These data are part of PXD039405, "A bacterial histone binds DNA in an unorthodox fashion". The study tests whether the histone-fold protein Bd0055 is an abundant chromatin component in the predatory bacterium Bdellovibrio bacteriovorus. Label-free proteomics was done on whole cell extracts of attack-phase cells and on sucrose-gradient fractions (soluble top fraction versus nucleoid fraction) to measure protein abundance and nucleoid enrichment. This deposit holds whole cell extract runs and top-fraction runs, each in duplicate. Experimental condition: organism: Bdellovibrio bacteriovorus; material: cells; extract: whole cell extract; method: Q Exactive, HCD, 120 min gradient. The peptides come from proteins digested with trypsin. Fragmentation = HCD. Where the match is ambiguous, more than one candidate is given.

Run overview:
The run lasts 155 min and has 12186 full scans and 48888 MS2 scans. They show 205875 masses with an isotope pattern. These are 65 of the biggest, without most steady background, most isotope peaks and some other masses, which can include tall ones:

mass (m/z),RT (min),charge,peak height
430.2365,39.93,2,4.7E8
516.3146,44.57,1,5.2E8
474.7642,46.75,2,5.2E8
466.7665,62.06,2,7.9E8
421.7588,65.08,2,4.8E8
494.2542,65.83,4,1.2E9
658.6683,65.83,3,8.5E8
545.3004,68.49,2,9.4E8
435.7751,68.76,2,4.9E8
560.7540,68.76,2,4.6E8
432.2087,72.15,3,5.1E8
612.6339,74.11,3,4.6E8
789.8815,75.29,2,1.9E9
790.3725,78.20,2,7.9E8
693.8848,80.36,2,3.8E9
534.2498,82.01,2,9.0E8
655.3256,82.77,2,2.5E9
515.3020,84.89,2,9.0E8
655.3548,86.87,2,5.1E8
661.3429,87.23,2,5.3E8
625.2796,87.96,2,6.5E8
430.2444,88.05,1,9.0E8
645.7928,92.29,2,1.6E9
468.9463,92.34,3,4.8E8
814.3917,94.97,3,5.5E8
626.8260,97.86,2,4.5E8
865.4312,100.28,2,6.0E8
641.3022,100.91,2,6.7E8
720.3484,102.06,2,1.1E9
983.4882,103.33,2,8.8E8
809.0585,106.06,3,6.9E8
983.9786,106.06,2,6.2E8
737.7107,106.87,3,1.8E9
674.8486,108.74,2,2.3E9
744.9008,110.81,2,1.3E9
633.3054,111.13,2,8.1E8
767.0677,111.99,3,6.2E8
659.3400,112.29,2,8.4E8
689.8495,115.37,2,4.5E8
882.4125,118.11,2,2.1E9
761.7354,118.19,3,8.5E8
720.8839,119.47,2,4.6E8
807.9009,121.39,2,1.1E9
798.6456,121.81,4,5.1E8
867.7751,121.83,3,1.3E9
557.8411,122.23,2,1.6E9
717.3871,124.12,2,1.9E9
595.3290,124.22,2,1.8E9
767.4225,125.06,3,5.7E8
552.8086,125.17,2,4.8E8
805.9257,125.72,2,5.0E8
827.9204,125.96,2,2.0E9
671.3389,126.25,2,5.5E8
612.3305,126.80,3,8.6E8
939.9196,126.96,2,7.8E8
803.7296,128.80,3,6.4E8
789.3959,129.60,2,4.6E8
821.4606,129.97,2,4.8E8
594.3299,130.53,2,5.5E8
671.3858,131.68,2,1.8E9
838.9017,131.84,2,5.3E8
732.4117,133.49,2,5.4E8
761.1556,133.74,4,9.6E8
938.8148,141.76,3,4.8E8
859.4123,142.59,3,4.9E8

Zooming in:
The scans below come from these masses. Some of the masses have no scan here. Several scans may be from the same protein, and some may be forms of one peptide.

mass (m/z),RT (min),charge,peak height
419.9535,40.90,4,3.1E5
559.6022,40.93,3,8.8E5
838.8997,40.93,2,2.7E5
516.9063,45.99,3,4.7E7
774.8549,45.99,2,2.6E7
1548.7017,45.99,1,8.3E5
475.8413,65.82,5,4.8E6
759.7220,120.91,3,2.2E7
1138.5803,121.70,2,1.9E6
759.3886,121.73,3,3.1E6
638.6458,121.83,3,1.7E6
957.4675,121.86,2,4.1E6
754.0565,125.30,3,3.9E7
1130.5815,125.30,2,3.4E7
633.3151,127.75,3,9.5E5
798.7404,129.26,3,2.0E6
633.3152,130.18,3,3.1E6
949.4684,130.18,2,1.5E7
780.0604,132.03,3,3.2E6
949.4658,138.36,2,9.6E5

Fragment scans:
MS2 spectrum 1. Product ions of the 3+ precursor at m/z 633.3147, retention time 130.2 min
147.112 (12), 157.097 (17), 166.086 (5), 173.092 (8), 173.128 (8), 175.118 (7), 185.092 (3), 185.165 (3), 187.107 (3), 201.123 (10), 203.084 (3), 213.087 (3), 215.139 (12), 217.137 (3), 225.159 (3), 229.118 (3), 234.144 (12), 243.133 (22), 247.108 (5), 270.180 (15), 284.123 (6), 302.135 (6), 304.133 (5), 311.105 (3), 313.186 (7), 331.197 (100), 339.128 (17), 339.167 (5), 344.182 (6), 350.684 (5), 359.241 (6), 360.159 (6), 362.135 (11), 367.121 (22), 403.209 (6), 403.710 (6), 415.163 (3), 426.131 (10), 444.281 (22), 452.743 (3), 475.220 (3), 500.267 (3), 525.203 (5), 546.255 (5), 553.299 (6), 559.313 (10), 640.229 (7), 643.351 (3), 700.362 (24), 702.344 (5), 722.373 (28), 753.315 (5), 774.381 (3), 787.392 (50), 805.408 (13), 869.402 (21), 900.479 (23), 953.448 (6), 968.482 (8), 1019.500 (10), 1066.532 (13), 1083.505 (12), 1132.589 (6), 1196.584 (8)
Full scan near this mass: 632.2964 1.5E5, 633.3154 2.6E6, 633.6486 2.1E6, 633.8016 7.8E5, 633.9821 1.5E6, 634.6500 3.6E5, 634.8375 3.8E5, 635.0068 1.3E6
Peptide call: GVLETAMLDVM[+15.9949]YDIPSK
Match confidence: secure, 99%
Protein: ATP-dependent Clp protease ATP-binding subunit ClpX (clpX, Q6MH12)
Marked peaks: [(147.112, "y1"), (157.097, "b2"), (173.092, "int. TA"), (185.092, "int. PS"), (201.123, "int. LD-CO"), (203.084, "int. AM"), (215.139, "int. LE-CO"), (229.118, "int. LD"), (234.144, "y2"), (243.133, "int. LE"), (247.108, "int. VM[+15.9949]"), (270.180, "b3"), (284.123, "int. ETA-H2O"), (302.135, "int. ETA"), (304.133, "int. TAM"), (311.105, "int. M[+15.9949]Y"), (313.186, "y3-H2O"), (331.197, "y3"), (344.182, "int. LET"), (360.159, "int. MLD"), (362.135, "int. DVM[+15.9949]"), (426.131, "int. M[+15.9949]YD"), (444.281, "y4"), (475.220, "int. LDVM[+15.9949]"), (500.267, "b5"), (525.203, "int. DVM[+15.9949]Y"), (553.299, "b6-H2O"), (559.313, "y5"), (702.344, "b7"), (722.373, "y6"), (805.408, "y7-CH4SO"), (869.402, "y7"), (968.482, "y8"), (1019.500, "y9-CH4SO"), (1083.505, "y9"), (1132.589, "y10-CH4SO"), (1196.584, "y10")]

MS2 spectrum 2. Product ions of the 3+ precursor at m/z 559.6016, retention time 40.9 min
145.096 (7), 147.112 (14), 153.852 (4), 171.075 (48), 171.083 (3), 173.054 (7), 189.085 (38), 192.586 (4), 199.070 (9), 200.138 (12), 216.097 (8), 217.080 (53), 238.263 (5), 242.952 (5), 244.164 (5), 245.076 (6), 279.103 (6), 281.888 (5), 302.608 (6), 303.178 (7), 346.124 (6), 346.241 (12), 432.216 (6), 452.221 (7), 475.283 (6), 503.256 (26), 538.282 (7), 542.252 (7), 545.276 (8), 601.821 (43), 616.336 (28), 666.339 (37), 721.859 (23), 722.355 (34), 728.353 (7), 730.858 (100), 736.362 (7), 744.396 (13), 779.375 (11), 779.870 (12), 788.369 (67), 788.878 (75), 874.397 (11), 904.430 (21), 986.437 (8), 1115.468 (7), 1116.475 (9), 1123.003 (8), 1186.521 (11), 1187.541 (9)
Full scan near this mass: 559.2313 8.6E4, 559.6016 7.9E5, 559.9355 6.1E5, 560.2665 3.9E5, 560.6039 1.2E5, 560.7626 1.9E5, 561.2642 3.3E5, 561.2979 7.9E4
Peptide call: TDEEIRAEEEEAKK
Match confidence: secure, 99%
Protein: ATP-dependent Clp protease ATP-binding subunit ClpX (clpX, Q6MH12)
Marked peaks: [(147.112, "y1"), (189.085, "a2"), (199.070, "b2-H2O"), (200.138, "int. AK"), (217.080, "b2"), (245.076, "int. DE"), (346.124, "b3"), (346.241, "y3"), (475.283, "y4"), (545.276, "y9^2+"), (601.821, "y10^2+"), (666.339, "y11^2+"), (721.859, "y12-H2O^2+"), (722.355, "y12-H2O^2+ isotope"), (730.858, "y12^2+"), (779.375, "y13-H2O^2+"), (779.870, "y13-H2O^2+ isotope"), (788.369, "y13^2+")]

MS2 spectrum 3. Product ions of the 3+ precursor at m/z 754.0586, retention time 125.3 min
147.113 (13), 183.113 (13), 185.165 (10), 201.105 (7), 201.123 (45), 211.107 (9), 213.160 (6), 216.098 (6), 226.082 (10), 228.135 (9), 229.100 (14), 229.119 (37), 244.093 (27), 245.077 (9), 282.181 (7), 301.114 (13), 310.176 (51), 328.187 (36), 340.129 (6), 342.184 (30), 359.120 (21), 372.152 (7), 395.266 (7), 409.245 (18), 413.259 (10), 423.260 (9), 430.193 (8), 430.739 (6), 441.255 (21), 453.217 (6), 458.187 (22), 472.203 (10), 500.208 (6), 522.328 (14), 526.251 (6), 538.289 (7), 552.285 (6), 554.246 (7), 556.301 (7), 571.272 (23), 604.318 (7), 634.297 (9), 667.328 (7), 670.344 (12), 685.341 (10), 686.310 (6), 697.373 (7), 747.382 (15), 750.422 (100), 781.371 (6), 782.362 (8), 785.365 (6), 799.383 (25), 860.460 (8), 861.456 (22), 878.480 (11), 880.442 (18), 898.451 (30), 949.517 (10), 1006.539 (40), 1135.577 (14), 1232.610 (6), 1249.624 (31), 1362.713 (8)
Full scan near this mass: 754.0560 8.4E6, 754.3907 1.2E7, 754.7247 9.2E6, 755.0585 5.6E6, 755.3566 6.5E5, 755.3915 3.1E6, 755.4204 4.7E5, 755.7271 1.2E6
Peptide call: EVVIDENVINEGAQPMLVYK
Match confidence: secure, 99%
Protein: ATP-dependent Clp protease ATP-binding subunit ClpX (clpX, Q6MH12)
Marked peaks: [(147.113, "y1"), (185.165, "int. VI-CO"), (201.105, "int. PM-CO"), (201.123, "a2"), (211.107, "b2-H2O"), (213.160, "int. VI"), (216.098, "int. EN-CO"), (226.082, "int. EN-H2O"), (228.135, "int. IN"), (229.100, "int. PM"), (229.119, "b2"), (244.093, "int. EN"), (245.077, "int. DE"), (301.114, "int. NEG"), (310.176, "y2"), (328.187, "b3"), (342.184, "int. PML"), (359.120, "int. DEN"), (372.152, "int. NEGA"), (409.245, "y3"), (423.260, "b4-H2O"), (441.255, "int. PMLV"), (458.187, "int. DENV"), (472.203, "int. IDEN"), (522.328, "y4"), (538.289, "b5-H2O"), (556.301, "b5"), (604.318, "int. PMLVY"), (667.328, "b6-H2O"), (685.341, "b6"), (750.422, "y6"), (781.371, "b7-H2O"), (782.362, "b7-NH3"), (799.383, "b7"), (861.456, "y7-NH3"), (878.480, "y7"), (880.442, "b8-H2O"), (898.451, "b8"), (949.517, "y8"), (1006.539, "y9"), (1135.577, "y10"), (1249.624, "y11"), (1362.713, "y12")]

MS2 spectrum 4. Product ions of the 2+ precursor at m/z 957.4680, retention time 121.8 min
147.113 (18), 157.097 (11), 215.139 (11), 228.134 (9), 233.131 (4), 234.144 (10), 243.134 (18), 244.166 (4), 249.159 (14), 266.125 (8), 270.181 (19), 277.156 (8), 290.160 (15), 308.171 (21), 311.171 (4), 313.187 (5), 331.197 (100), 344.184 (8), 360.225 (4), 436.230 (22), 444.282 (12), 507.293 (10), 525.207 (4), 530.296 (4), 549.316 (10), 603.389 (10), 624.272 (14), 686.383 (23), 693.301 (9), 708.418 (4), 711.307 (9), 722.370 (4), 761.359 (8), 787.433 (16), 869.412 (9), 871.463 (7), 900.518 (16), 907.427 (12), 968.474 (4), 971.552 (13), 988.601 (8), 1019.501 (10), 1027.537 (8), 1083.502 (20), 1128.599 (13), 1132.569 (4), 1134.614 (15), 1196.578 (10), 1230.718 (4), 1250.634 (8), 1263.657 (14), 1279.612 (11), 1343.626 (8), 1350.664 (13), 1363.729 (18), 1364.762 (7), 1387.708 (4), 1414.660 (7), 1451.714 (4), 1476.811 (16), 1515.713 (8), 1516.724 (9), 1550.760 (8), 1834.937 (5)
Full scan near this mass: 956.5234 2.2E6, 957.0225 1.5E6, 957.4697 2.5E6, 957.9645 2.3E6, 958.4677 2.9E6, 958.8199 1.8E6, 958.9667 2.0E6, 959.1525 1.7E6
Against scan 1, this peptide measures about 16.00 Da heavier. The peaks in common include that scan's y2, y3, y4, y6, y7, y8, y9 and y10.
Peptide call: GVLETAM[+15.9949]LDVM[+15.9949]YDIPSK
Match confidence: secure, 99%
Protein: ATP-dependent Clp protease ATP-binding subunit ClpX (clpX, Q6MH12)
Marked peaks: [(147.113, "y1"), (157.097, "b2"), (234.144, "y2"), (270.181, "b3"), (313.187, "y3-H2O"), (331.197, "y3"), (344.184, "int. LET"), (444.282, "y4"), (722.370, "y6"), (869.412, "y7"), (968.474, "y8"), (1019.501, "y9-CH4SO"), (1083.502, "y9"), (1196.578, "y10"), (1343.626, "y11"), (1350.664, "y12-CH4SO"), (1414.660, "y12"), (1451.714, "y13-CH4SO"), (1515.713, "y13"), (1516.724, "y13 isotope")]

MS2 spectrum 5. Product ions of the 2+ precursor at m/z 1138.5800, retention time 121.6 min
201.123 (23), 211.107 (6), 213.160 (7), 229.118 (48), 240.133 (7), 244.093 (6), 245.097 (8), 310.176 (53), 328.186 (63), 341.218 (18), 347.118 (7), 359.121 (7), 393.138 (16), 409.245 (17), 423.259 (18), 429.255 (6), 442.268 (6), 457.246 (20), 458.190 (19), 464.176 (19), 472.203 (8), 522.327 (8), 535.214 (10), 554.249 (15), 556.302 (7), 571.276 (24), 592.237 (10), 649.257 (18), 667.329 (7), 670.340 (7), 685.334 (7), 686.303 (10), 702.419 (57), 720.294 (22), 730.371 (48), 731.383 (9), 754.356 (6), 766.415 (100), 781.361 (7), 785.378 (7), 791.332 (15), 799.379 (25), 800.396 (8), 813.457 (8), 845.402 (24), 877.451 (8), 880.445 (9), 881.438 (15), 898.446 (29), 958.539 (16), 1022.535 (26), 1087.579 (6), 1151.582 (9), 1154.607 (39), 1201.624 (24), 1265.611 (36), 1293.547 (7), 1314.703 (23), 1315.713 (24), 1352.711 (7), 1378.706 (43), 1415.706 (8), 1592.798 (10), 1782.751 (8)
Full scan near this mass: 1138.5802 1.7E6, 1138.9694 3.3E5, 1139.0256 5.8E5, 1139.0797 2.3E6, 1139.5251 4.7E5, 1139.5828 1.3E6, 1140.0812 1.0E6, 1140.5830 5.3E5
Relative to scan 3, this peptide measures about 15.99 Da heavier. Recurring here: that scan's b3, b5, b6, b7, b8, y2, y3 and y4. Moved by the same mass: scan 3's y6 to 766.415, y9 to 1022.535, y10 to 1151.582, y11 to 1265.611, y12 to 1378.706.
Peptide call: EVVIDENVINEGAQPM[+15.9949]LVYK
Match confidence: secure, 99%
Protein: ATP-dependent Clp protease ATP-binding subunit ClpX (clpX, Q6MH12)
Marked peaks: [(201.123, "a2"), (211.107, "b2-H2O"), (213.160, "int. VI"), (229.118, "b2"), (244.093, "int. EN"), (245.097, "int. PM[+15.9949]"), (310.176, "y2"), (328.186, "b3"), (359.121, "int. DEN"), (409.245, "y3"), (423.259, "b4-H2O"), (457.246, "int. PM[+15.9949]LV"), (458.190, "int. DENV"), (472.203, "int. IDEN"), (522.327, "y4"), (556.302, "b5"), (667.329, "b6-H2O"), (685.334, "b6"), (702.419, "y6-CH4SO"), (766.415, "y6"), (781.361, "b7-H2O"), (799.379, "b7"), (877.451, "y7-NH3"), (880.445, "b8-H2O"), (881.438, "b8-NH3"), (898.446, "b8"), (958.539, "y9-CH4SO"), (1022.535, "y9"), (1087.579, "y10-CH4SO"), (1151.582, "y10"), (1201.624, "y11-CH4SO"), (1265.611, "y11"), (1314.703, "y12-CH4SO"), (1315.713, "y12-CH4SO isotope"), (1378.706, "y12")]

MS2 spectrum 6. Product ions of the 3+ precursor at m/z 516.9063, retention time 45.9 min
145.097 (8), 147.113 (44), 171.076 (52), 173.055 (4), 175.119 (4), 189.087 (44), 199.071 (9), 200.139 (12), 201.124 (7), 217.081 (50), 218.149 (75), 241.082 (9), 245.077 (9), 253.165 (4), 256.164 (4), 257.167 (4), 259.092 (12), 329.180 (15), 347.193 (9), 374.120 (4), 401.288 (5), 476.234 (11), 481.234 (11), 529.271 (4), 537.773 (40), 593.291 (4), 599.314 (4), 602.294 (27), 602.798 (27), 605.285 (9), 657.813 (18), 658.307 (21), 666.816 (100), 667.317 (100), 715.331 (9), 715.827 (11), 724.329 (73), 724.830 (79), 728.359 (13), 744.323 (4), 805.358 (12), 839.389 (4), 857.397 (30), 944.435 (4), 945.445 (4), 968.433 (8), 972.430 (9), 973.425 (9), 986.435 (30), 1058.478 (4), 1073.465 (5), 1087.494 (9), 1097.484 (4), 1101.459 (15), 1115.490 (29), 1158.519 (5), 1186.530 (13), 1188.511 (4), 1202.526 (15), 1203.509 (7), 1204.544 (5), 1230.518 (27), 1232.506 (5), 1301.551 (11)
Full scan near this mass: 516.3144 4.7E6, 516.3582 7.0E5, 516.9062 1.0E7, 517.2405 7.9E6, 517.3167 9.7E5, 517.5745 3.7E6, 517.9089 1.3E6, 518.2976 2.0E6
Compared with scan 2, the neutral mass is about 128.09 Da lighter. Recurring here: that scan's b2 and y1. Shifted by that mass, divided by the ion's charge: that scan's y3 to 218.149 (y2 here), y4 to 347.193 (y3 here), y9^2+ to 481.234 (y8^2+ here), y10^2+ to 537.773 (y9^2+ here), y11^2+ to 602.294 (y10^2+ here).
Peptide call: TDEEIRAEEEEAK
Match confidence: secure, 99%
Protein: ATP-dependent Clp protease ATP-binding subunit ClpX (clpX, Q6MH12)
Marked peaks: [(147.113, "y1"), (189.087, "a2"), (199.071, "b2-H2O"), (200.139, "y2-H2O"), (201.124, "y2-NH3"), (217.081, "b2"), (218.149, "y2"), (241.082, "int. EE-H2O"), (245.077, "int. DE"), (259.092, "int. EE"), (329.180, "y3-H2O"), (347.193, "y3"), (374.120, "int. DEE"), (476.234, "y4"), (481.234, "y8^2+"), (537.773, "y9^2+"), (593.291, "y10-H2O^2+"), (602.294, "y10^2+"), (602.798, "y10^2+ isotope"), (657.813, "y11-H2O^2+"), (658.307, "y11-NH3^2+"), (666.816, "y11^2+"), (667.317, "y11^2+ isotope"), (715.331, "y12-H2O^2+"), (715.827, "y12-H2O^2+ isotope"), (724.329, "y12^2+"), (724.830, "y12^2+ isotope"), (805.358, "y7"), (944.435, "b8"), (945.445, "b8 isotope"), (1073.465, "b9"), (1202.526, "b10")]

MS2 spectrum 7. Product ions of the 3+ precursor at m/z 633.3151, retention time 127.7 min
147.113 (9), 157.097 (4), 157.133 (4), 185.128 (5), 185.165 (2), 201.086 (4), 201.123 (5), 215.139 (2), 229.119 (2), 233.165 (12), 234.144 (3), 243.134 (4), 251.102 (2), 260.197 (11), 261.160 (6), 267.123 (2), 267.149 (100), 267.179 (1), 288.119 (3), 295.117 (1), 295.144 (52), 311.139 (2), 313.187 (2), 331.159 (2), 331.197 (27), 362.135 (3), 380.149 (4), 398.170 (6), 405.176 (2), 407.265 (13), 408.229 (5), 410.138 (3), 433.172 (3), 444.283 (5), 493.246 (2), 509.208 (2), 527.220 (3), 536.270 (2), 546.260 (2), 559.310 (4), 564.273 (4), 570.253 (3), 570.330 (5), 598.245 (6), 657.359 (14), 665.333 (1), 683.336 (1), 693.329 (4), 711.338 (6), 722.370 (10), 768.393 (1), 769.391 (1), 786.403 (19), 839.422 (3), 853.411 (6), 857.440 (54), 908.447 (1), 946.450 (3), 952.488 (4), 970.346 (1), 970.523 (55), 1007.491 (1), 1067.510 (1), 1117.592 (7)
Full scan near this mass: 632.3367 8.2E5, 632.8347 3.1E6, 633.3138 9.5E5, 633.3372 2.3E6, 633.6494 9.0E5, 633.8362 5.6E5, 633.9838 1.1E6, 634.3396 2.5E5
Same precursor as scan 1, but 2 min earlier. A modification may sit on another residue here, which would move the fragments between the two sites. Recurring here: scan 1's b2, y1, y2, y3, y4, y5 and y6.
Peptide call: GVLETAM[+15.9949]LDVMYDIPSK
Match confidence: probable, 90%
Protein: ATP-dependent Clp protease ATP-binding subunit ClpX (clpX, Q6MH12)
Marked peaks: [(147.113, "y1"), (157.097, "b2"), (234.144, "y2"), (313.187, "y3-H2O"), (331.197, "y3"), (444.283, "y4"), (559.310, "y5"), (722.370, "y6"), (853.411, "y7"), (946.450, "b9"), (952.488, "y8"), (1067.510, "y9")]
Further peaks fit a co-eluting peptide: FFIAESYFLK, 2+, precursor 632.83. Ions: y2 260.197, b2 295.144, y3 407.265, b3 408.229, y4 570.330, y5 657.359, y6 786.403, y7 857.440, y8 970.523, y9 1117.592

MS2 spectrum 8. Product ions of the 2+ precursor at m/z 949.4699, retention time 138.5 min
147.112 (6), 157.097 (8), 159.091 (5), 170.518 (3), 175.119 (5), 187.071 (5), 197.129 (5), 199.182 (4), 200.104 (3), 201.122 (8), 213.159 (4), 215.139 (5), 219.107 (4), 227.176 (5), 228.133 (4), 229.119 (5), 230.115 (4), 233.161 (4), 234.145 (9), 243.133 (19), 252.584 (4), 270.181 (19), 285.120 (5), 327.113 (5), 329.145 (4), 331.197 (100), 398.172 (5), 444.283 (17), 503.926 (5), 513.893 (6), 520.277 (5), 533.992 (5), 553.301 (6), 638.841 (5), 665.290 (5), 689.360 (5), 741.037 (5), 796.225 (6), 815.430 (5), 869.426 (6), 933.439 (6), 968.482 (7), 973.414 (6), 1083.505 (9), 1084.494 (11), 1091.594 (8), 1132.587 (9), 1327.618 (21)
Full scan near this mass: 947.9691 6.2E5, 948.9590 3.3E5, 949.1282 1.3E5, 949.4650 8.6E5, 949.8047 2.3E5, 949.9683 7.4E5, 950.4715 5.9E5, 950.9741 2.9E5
Same neutral mass as scan 7, at another charge, but 11 min later. A modification may sit on another residue here, which would move the fragments between the two sites. Shared peaks include that scan's b2, y1, y2, y3 and y4.
Peptide call: GVLETAMLDVM[+15.9949]YDIPSK
Match confidence: secure, 99%
Protein: ATP-dependent Clp protease ATP-binding subunit ClpX (clpX, Q6MH12)
Marked peaks: [(147.112, "y1"), (157.097, "b2"), (201.122, "int. LD-CO"), (213.159, "int. VL"), (215.139, "int. LE-CO"), (229.119, "int. LD"), (234.145, "y2"), (243.133, "int. LE"), (270.181, "b3"), (331.197, "y3"), (444.283, "y4"), (553.301, "b6-H2O"), (815.430, "b8"), (968.482, "y8"), (1083.505, "y9"), (1132.587, "y10-CH4SO"), (1327.618, "y11")]

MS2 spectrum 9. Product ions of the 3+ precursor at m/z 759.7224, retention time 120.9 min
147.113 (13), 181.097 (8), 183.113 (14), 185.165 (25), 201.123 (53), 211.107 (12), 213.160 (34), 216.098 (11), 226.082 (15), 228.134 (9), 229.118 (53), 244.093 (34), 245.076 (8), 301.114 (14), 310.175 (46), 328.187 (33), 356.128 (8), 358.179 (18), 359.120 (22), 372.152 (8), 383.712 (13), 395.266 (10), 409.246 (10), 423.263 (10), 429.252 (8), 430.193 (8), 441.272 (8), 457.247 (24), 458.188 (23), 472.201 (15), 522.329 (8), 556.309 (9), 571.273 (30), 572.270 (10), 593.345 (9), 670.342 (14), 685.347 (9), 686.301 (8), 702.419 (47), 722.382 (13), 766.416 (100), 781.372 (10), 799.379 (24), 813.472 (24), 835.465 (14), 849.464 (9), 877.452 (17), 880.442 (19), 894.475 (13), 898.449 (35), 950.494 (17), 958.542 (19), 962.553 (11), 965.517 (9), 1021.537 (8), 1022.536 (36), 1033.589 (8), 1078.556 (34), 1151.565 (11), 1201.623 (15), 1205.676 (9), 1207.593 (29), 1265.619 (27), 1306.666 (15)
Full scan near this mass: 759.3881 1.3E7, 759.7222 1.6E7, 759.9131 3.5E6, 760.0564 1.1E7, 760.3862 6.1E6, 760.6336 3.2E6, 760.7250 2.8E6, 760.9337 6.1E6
Peptide call: EVVIDENVINEGAQPM[+15.9949]LVYK as its M+1 isotope
Match confidence: secure, 99%
Protein: ATP-dependent Clp protease ATP-binding subunit ClpX (clpX, Q6MH12)
Marked peaks: [(147.113, "y1"), (185.165, "int. VI-CO"), (201.123, "a2"), (211.107, "b2-H2O"), (213.160, "int. VI"), (216.098, "int. EN-CO"), (226.082, "int. EN-H2O"), (228.134, "int. IN"), (229.118, "b2"), (244.093, "int. EN"), (245.076, "int. DE"), (301.114, "int. NEG"), (310.175, "y2"), (328.187, "b3"), (358.179, "int. PM[+15.9949]L"), (359.120, "int. DEN"), (372.152, "int. NEGA"), (383.712, "y6^2+"), (409.246, "y3"), (423.263, "b4-H2O"), (441.272, "b4"), (457.247, "int. PM[+15.9949]LV"), (458.188, "int. DENV"), (472.201, "int. IDEN"), (522.329, "y4"), (685.347, "b6"), (702.419, "y6-CH4SO"), (766.416, "y6"), (781.372, "b7-H2O"), (799.379, "b7"), (877.452, "y7-NH3"), (880.442, "b8-H2O"), (894.475, "y7"), (898.449, "b8"), (958.542, "y9-CH4SO"), (965.517, "y8"), (1022.536, "y9"), (1151.565, "y10"), (1201.623, "y11-CH4SO"), (1265.619, "y11")]

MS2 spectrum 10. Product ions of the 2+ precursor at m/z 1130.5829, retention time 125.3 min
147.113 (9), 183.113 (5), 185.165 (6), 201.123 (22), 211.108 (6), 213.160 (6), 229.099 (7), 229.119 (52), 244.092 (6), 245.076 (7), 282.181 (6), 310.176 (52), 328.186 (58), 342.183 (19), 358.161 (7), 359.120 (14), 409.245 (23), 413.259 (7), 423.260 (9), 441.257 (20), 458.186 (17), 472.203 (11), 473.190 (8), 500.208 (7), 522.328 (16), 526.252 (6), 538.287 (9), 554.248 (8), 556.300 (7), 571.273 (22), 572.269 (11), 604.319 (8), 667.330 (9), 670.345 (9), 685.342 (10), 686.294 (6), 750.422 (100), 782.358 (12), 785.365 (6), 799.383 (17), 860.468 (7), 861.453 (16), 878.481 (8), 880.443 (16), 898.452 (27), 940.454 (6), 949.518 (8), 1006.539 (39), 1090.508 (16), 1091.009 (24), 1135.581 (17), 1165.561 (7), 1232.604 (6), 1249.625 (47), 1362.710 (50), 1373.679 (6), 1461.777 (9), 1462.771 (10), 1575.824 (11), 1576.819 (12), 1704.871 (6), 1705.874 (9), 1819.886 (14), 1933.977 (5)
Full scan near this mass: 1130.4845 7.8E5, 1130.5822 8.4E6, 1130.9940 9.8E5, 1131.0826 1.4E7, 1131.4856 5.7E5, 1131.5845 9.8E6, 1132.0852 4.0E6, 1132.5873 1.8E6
The same neutral mass as scan 3, at another charge and at about the same time. Shared peaks include that scan's y4, y6, y7, y8, y9, y10, y11 and y12.
Peptide call: EVVIDENVINEGAQPMLVYK
Match confidence: secure, 99%
Protein: ATP-dependent Clp protease ATP-binding subunit ClpX (clpX, Q6MH12)
Marked peaks: [(147.113, "y1"), (185.165, "int. VI-CO"), (201.123, "a2"), (211.108, "b2-H2O"), (213.160, "int. VI"), (229.099, "int. PM"), (229.119, "b2"), (244.092, "int. EN"), (245.076, "int. DE"), (310.176, "y2"), (328.186, "b3"), (342.183, "int. PML"), (358.161, "int. IDE"), (359.120, "int. DEN"), (409.245, "y3"), (423.260, "b4-H2O"), (441.257, "int. PMLV"), (458.186, "int. DENV"), (472.203, "int. IDEN"), (522.328, "y4"), (538.287, "b5-H2O"), (556.300, "b5"), (604.319, "int. PMLVY"), (667.330, "b6-H2O"), (685.342, "b6"), (750.422, "y6"), (782.358, "b7-NH3"), (799.383, "b7"), (861.453, "y7-NH3"), (878.481, "y7"), (880.443, "b8-H2O"), (898.452, "b8"), (949.518, "y8"), (1006.539, "y9"), (1135.581, "y10"), (1232.604, "y11-NH3"), (1249.625, "y11"), (1362.710, "y12"), (1461.777, "y13"), (1462.771, "y13 isotope"), (1575.824, "y14"), (1576.819, "y14 isotope"), (1704.871, "y15"), (1705.874, "y15 isotope"), (1819.886, "y16")]

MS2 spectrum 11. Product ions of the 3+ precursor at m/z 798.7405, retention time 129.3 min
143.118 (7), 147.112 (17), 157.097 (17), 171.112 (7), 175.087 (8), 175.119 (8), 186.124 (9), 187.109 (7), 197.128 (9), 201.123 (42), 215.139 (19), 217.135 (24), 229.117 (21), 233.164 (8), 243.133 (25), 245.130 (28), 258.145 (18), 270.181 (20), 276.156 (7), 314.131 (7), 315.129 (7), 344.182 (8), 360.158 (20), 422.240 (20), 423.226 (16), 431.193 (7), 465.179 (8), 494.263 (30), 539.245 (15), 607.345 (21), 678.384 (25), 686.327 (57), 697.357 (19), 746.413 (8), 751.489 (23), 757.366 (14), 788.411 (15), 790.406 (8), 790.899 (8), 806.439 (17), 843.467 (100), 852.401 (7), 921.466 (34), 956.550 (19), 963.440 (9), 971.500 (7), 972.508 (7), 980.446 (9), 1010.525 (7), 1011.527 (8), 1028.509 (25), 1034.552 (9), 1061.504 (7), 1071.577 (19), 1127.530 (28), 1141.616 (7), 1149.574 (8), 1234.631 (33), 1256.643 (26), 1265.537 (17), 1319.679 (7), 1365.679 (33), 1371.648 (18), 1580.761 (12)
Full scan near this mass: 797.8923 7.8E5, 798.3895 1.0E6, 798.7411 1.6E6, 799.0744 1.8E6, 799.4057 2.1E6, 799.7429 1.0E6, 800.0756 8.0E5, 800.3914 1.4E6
Against scan 4, this peptide measures about 480.28 Da heavier. The peaks in common include that scan's b2, b3 and y1.
Peptide call: GVLETAMLDVMYDIPSK[+57.0215]NNVK
Match confidence: uncertain, 60%
Also possible: GVLETAMLDVMYDIPSKNNVK[+57.0215] - outside chance, 10%
Protein: ATP-dependent Clp protease ATP-binding subunit ClpX (clpX, Q6MH12), if the peptide is right
Marked peaks under the best match: [(147.112, "y1"), (157.097, "b2"), (270.181, "b3"), (344.182, "int. LET"), (360.158, "int. MLD"), (422.240, "y7^2+"), (431.193, "int. AMLD"), (697.357, "int. PSK[+57.0215]NNV"), (746.413, "y6"), (843.467, "y7"), (956.550, "y8"), (1071.577, "y9"), (1234.631, "y10"), (1365.679, "y11")]

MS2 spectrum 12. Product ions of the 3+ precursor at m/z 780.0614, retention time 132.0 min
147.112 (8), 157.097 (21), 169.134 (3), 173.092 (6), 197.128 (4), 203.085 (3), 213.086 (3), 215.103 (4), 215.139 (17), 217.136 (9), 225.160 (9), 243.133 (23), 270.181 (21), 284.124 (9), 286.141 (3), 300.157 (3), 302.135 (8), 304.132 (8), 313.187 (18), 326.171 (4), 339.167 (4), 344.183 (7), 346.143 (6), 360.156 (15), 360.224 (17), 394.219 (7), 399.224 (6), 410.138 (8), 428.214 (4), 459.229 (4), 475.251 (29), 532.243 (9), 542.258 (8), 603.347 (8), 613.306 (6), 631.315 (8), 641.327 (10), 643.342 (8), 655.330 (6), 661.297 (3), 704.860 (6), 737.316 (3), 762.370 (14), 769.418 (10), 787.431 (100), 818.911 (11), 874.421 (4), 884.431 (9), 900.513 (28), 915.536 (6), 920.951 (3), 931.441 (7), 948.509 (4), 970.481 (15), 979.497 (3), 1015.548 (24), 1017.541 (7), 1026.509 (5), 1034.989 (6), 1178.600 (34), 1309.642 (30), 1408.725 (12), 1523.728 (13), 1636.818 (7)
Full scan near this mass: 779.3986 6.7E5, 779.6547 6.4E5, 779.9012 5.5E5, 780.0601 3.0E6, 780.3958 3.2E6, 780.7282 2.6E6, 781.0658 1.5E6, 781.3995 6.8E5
Compared with scan 4, the neutral mass is about 424.24 Da heavier. Recurring here: that scan's b2, b3 and y1.
Peptide call: GVLETAMLDVMYDIPSKN[+0.9840]NVK
Match confidence: probable, 90%
Also possible: GVLETAMLDVMYDIPSKNN[+0.9840]VK - outside chance, 5%
Protein: ATP-dependent Clp protease ATP-binding subunit ClpX (clpX, Q6MH12)
Marked peaks under the best match: [(147.112, "y1"), (157.097, "b2"), (173.092, "int. TA"), (203.085, "int. AM"), (215.103, "int. DV"), (215.139, "int. LE-CO"), (243.133, "int. LE"), (270.181, "b3"), (284.124, "int. ETA-H2O"), (302.135, "int. ETA"), (304.132, "int. TAM"), (313.187, "int. PSK"), (326.171, "int. DIP"), (344.183, "int. LET"), (346.143, "int. DVM"), (360.156, "int. MLD"), (360.224, "y3"), (394.219, "y7^2+"), (399.224, "b4"), (410.138, "int. MYD"), (428.214, "int. PSKN[+0.9840]"), (459.229, "int. MLDV"), (475.251, "y4"), (542.258, "int. PSKN[+0.9840]N"), (603.347, "y5"), (641.327, "int. PSKN[+0.9840]NV"), (655.330, "y11^2+"), (704.860, "y12^2+"), (762.370, "y13^2+"), (769.418, "y7-H2O"), (787.431, "y7"), (818.911, "y14^2+"), (884.431, "y15^2+"), (900.513, "y8"), (970.481, "y17^2+"), (1015.548, "y9"), (1034.989, "y18^2+"), (1178.600, "y10"), (1309.642, "y11"), (1408.725, "y12"), (1523.728, "y13"), (1636.818, "y14")]

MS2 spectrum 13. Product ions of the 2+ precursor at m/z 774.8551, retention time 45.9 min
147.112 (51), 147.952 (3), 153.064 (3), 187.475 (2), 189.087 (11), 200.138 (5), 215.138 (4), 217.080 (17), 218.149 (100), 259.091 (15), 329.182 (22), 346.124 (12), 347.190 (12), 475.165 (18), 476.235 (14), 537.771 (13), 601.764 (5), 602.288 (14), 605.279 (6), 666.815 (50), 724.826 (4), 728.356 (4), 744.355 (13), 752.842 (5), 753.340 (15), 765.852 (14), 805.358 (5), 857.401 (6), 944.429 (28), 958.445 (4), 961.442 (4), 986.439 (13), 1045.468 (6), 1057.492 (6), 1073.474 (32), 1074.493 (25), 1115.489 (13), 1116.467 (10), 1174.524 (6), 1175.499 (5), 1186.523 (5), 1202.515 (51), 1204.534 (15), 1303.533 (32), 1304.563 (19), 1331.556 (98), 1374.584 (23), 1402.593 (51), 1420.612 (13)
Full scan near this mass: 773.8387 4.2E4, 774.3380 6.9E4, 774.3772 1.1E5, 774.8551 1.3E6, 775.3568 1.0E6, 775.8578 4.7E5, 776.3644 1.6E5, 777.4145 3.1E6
Same neutral mass as scan 6, at another charge and at about the same time. Shared peaks include scan 6's y1, y2, y3, y4, y7, y9^2+, y10^2+ and y11^2+.
Peptide call: TDEEIRAEEEEAK
Match confidence: secure, 99%
Protein: ATP-dependent Clp protease ATP-binding subunit ClpX (clpX, Q6MH12)
Marked peaks: [(147.112, "y1"), (189.087, "a2"), (200.138, "y2-H2O"), (217.080, "b2"), (218.149, "y2"), (259.091, "int. EE"), (329.182, "y3-H2O"), (346.124, "b3"), (347.190, "y3"), (475.165, "b4"), (476.235, "y4"), (537.771, "y9^2+"), (601.764, "b10^2+"), (602.288, "y10^2+"), (605.279, "y5"), (666.815, "y11^2+"), (744.355, "b6"), (765.852, "precursor-H2O^2+"), (805.358, "y7"), (944.429, "b8"), (961.442, "y8"), (1073.474, "b9"), (1174.524, "a10"), (1202.515, "b10"), (1331.556, "b11"), (1402.593, "b12")]

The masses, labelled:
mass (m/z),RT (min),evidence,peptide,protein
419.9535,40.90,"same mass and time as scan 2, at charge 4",TDEEIRAEEEEAKK,clpX
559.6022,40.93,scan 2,TDEEIRAEEEEAKK,clpX
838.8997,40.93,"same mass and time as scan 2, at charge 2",TDEEIRAEEEEAKK,clpX
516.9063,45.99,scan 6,TDEEIRAEEEEAK,clpX
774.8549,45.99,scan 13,TDEEIRAEEEEAK,clpX
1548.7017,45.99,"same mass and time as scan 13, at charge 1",TDEEIRAEEEEAK,clpX
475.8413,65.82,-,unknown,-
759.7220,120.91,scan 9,EVVIDENVINEGAQPM[+15.9949]LVYK as its M+1 isotope,clpX
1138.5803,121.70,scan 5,EVVIDENVINEGAQPM[+15.9949]LVYK,clpX
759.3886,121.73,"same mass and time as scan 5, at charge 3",EVVIDENVINEGAQPM[+15.9949]LVYK,clpX
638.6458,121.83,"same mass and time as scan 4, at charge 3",GVLETAM[+15.9949]LDVM[+15.9949]YDIPSK,clpX
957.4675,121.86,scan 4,GVLETAM[+15.9949]LDVM[+15.9949]YDIPSK,clpX
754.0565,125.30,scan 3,EVVIDENVINEGAQPMLVYK,clpX
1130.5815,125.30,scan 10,EVVIDENVINEGAQPMLVYK,clpX
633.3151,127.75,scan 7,GVLETAM[+15.9949]LDVMYDIPSK,clpX
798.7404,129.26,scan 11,GVLETAMLDVMYDIPSK[+57.0215]NNVK (uncertain),"clpX, if the peptide is right"
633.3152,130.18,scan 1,GVLETAMLDVM[+15.9949]YDIPSK,clpX
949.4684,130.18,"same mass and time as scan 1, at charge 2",GVLETAMLDVM[+15.9949]YDIPSK,clpX
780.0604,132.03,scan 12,GVLETAMLDVMYDIPSKN[+0.9840]NVK (site uncertain),clpX
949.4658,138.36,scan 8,GVLETAMLDVM[+15.9949]YDIPSK,clpX

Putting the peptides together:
- Scans 1, 2, 3, 4, 5, 6, 7, 8, 9, 10, 12 and 13: 5 peptides of ATP-dependent Clp protease ATP-binding subunit ClpX (clpX, Q6MH12). These scans cover residues 373-427 of its 431 residues. Scan 11 may belong here too.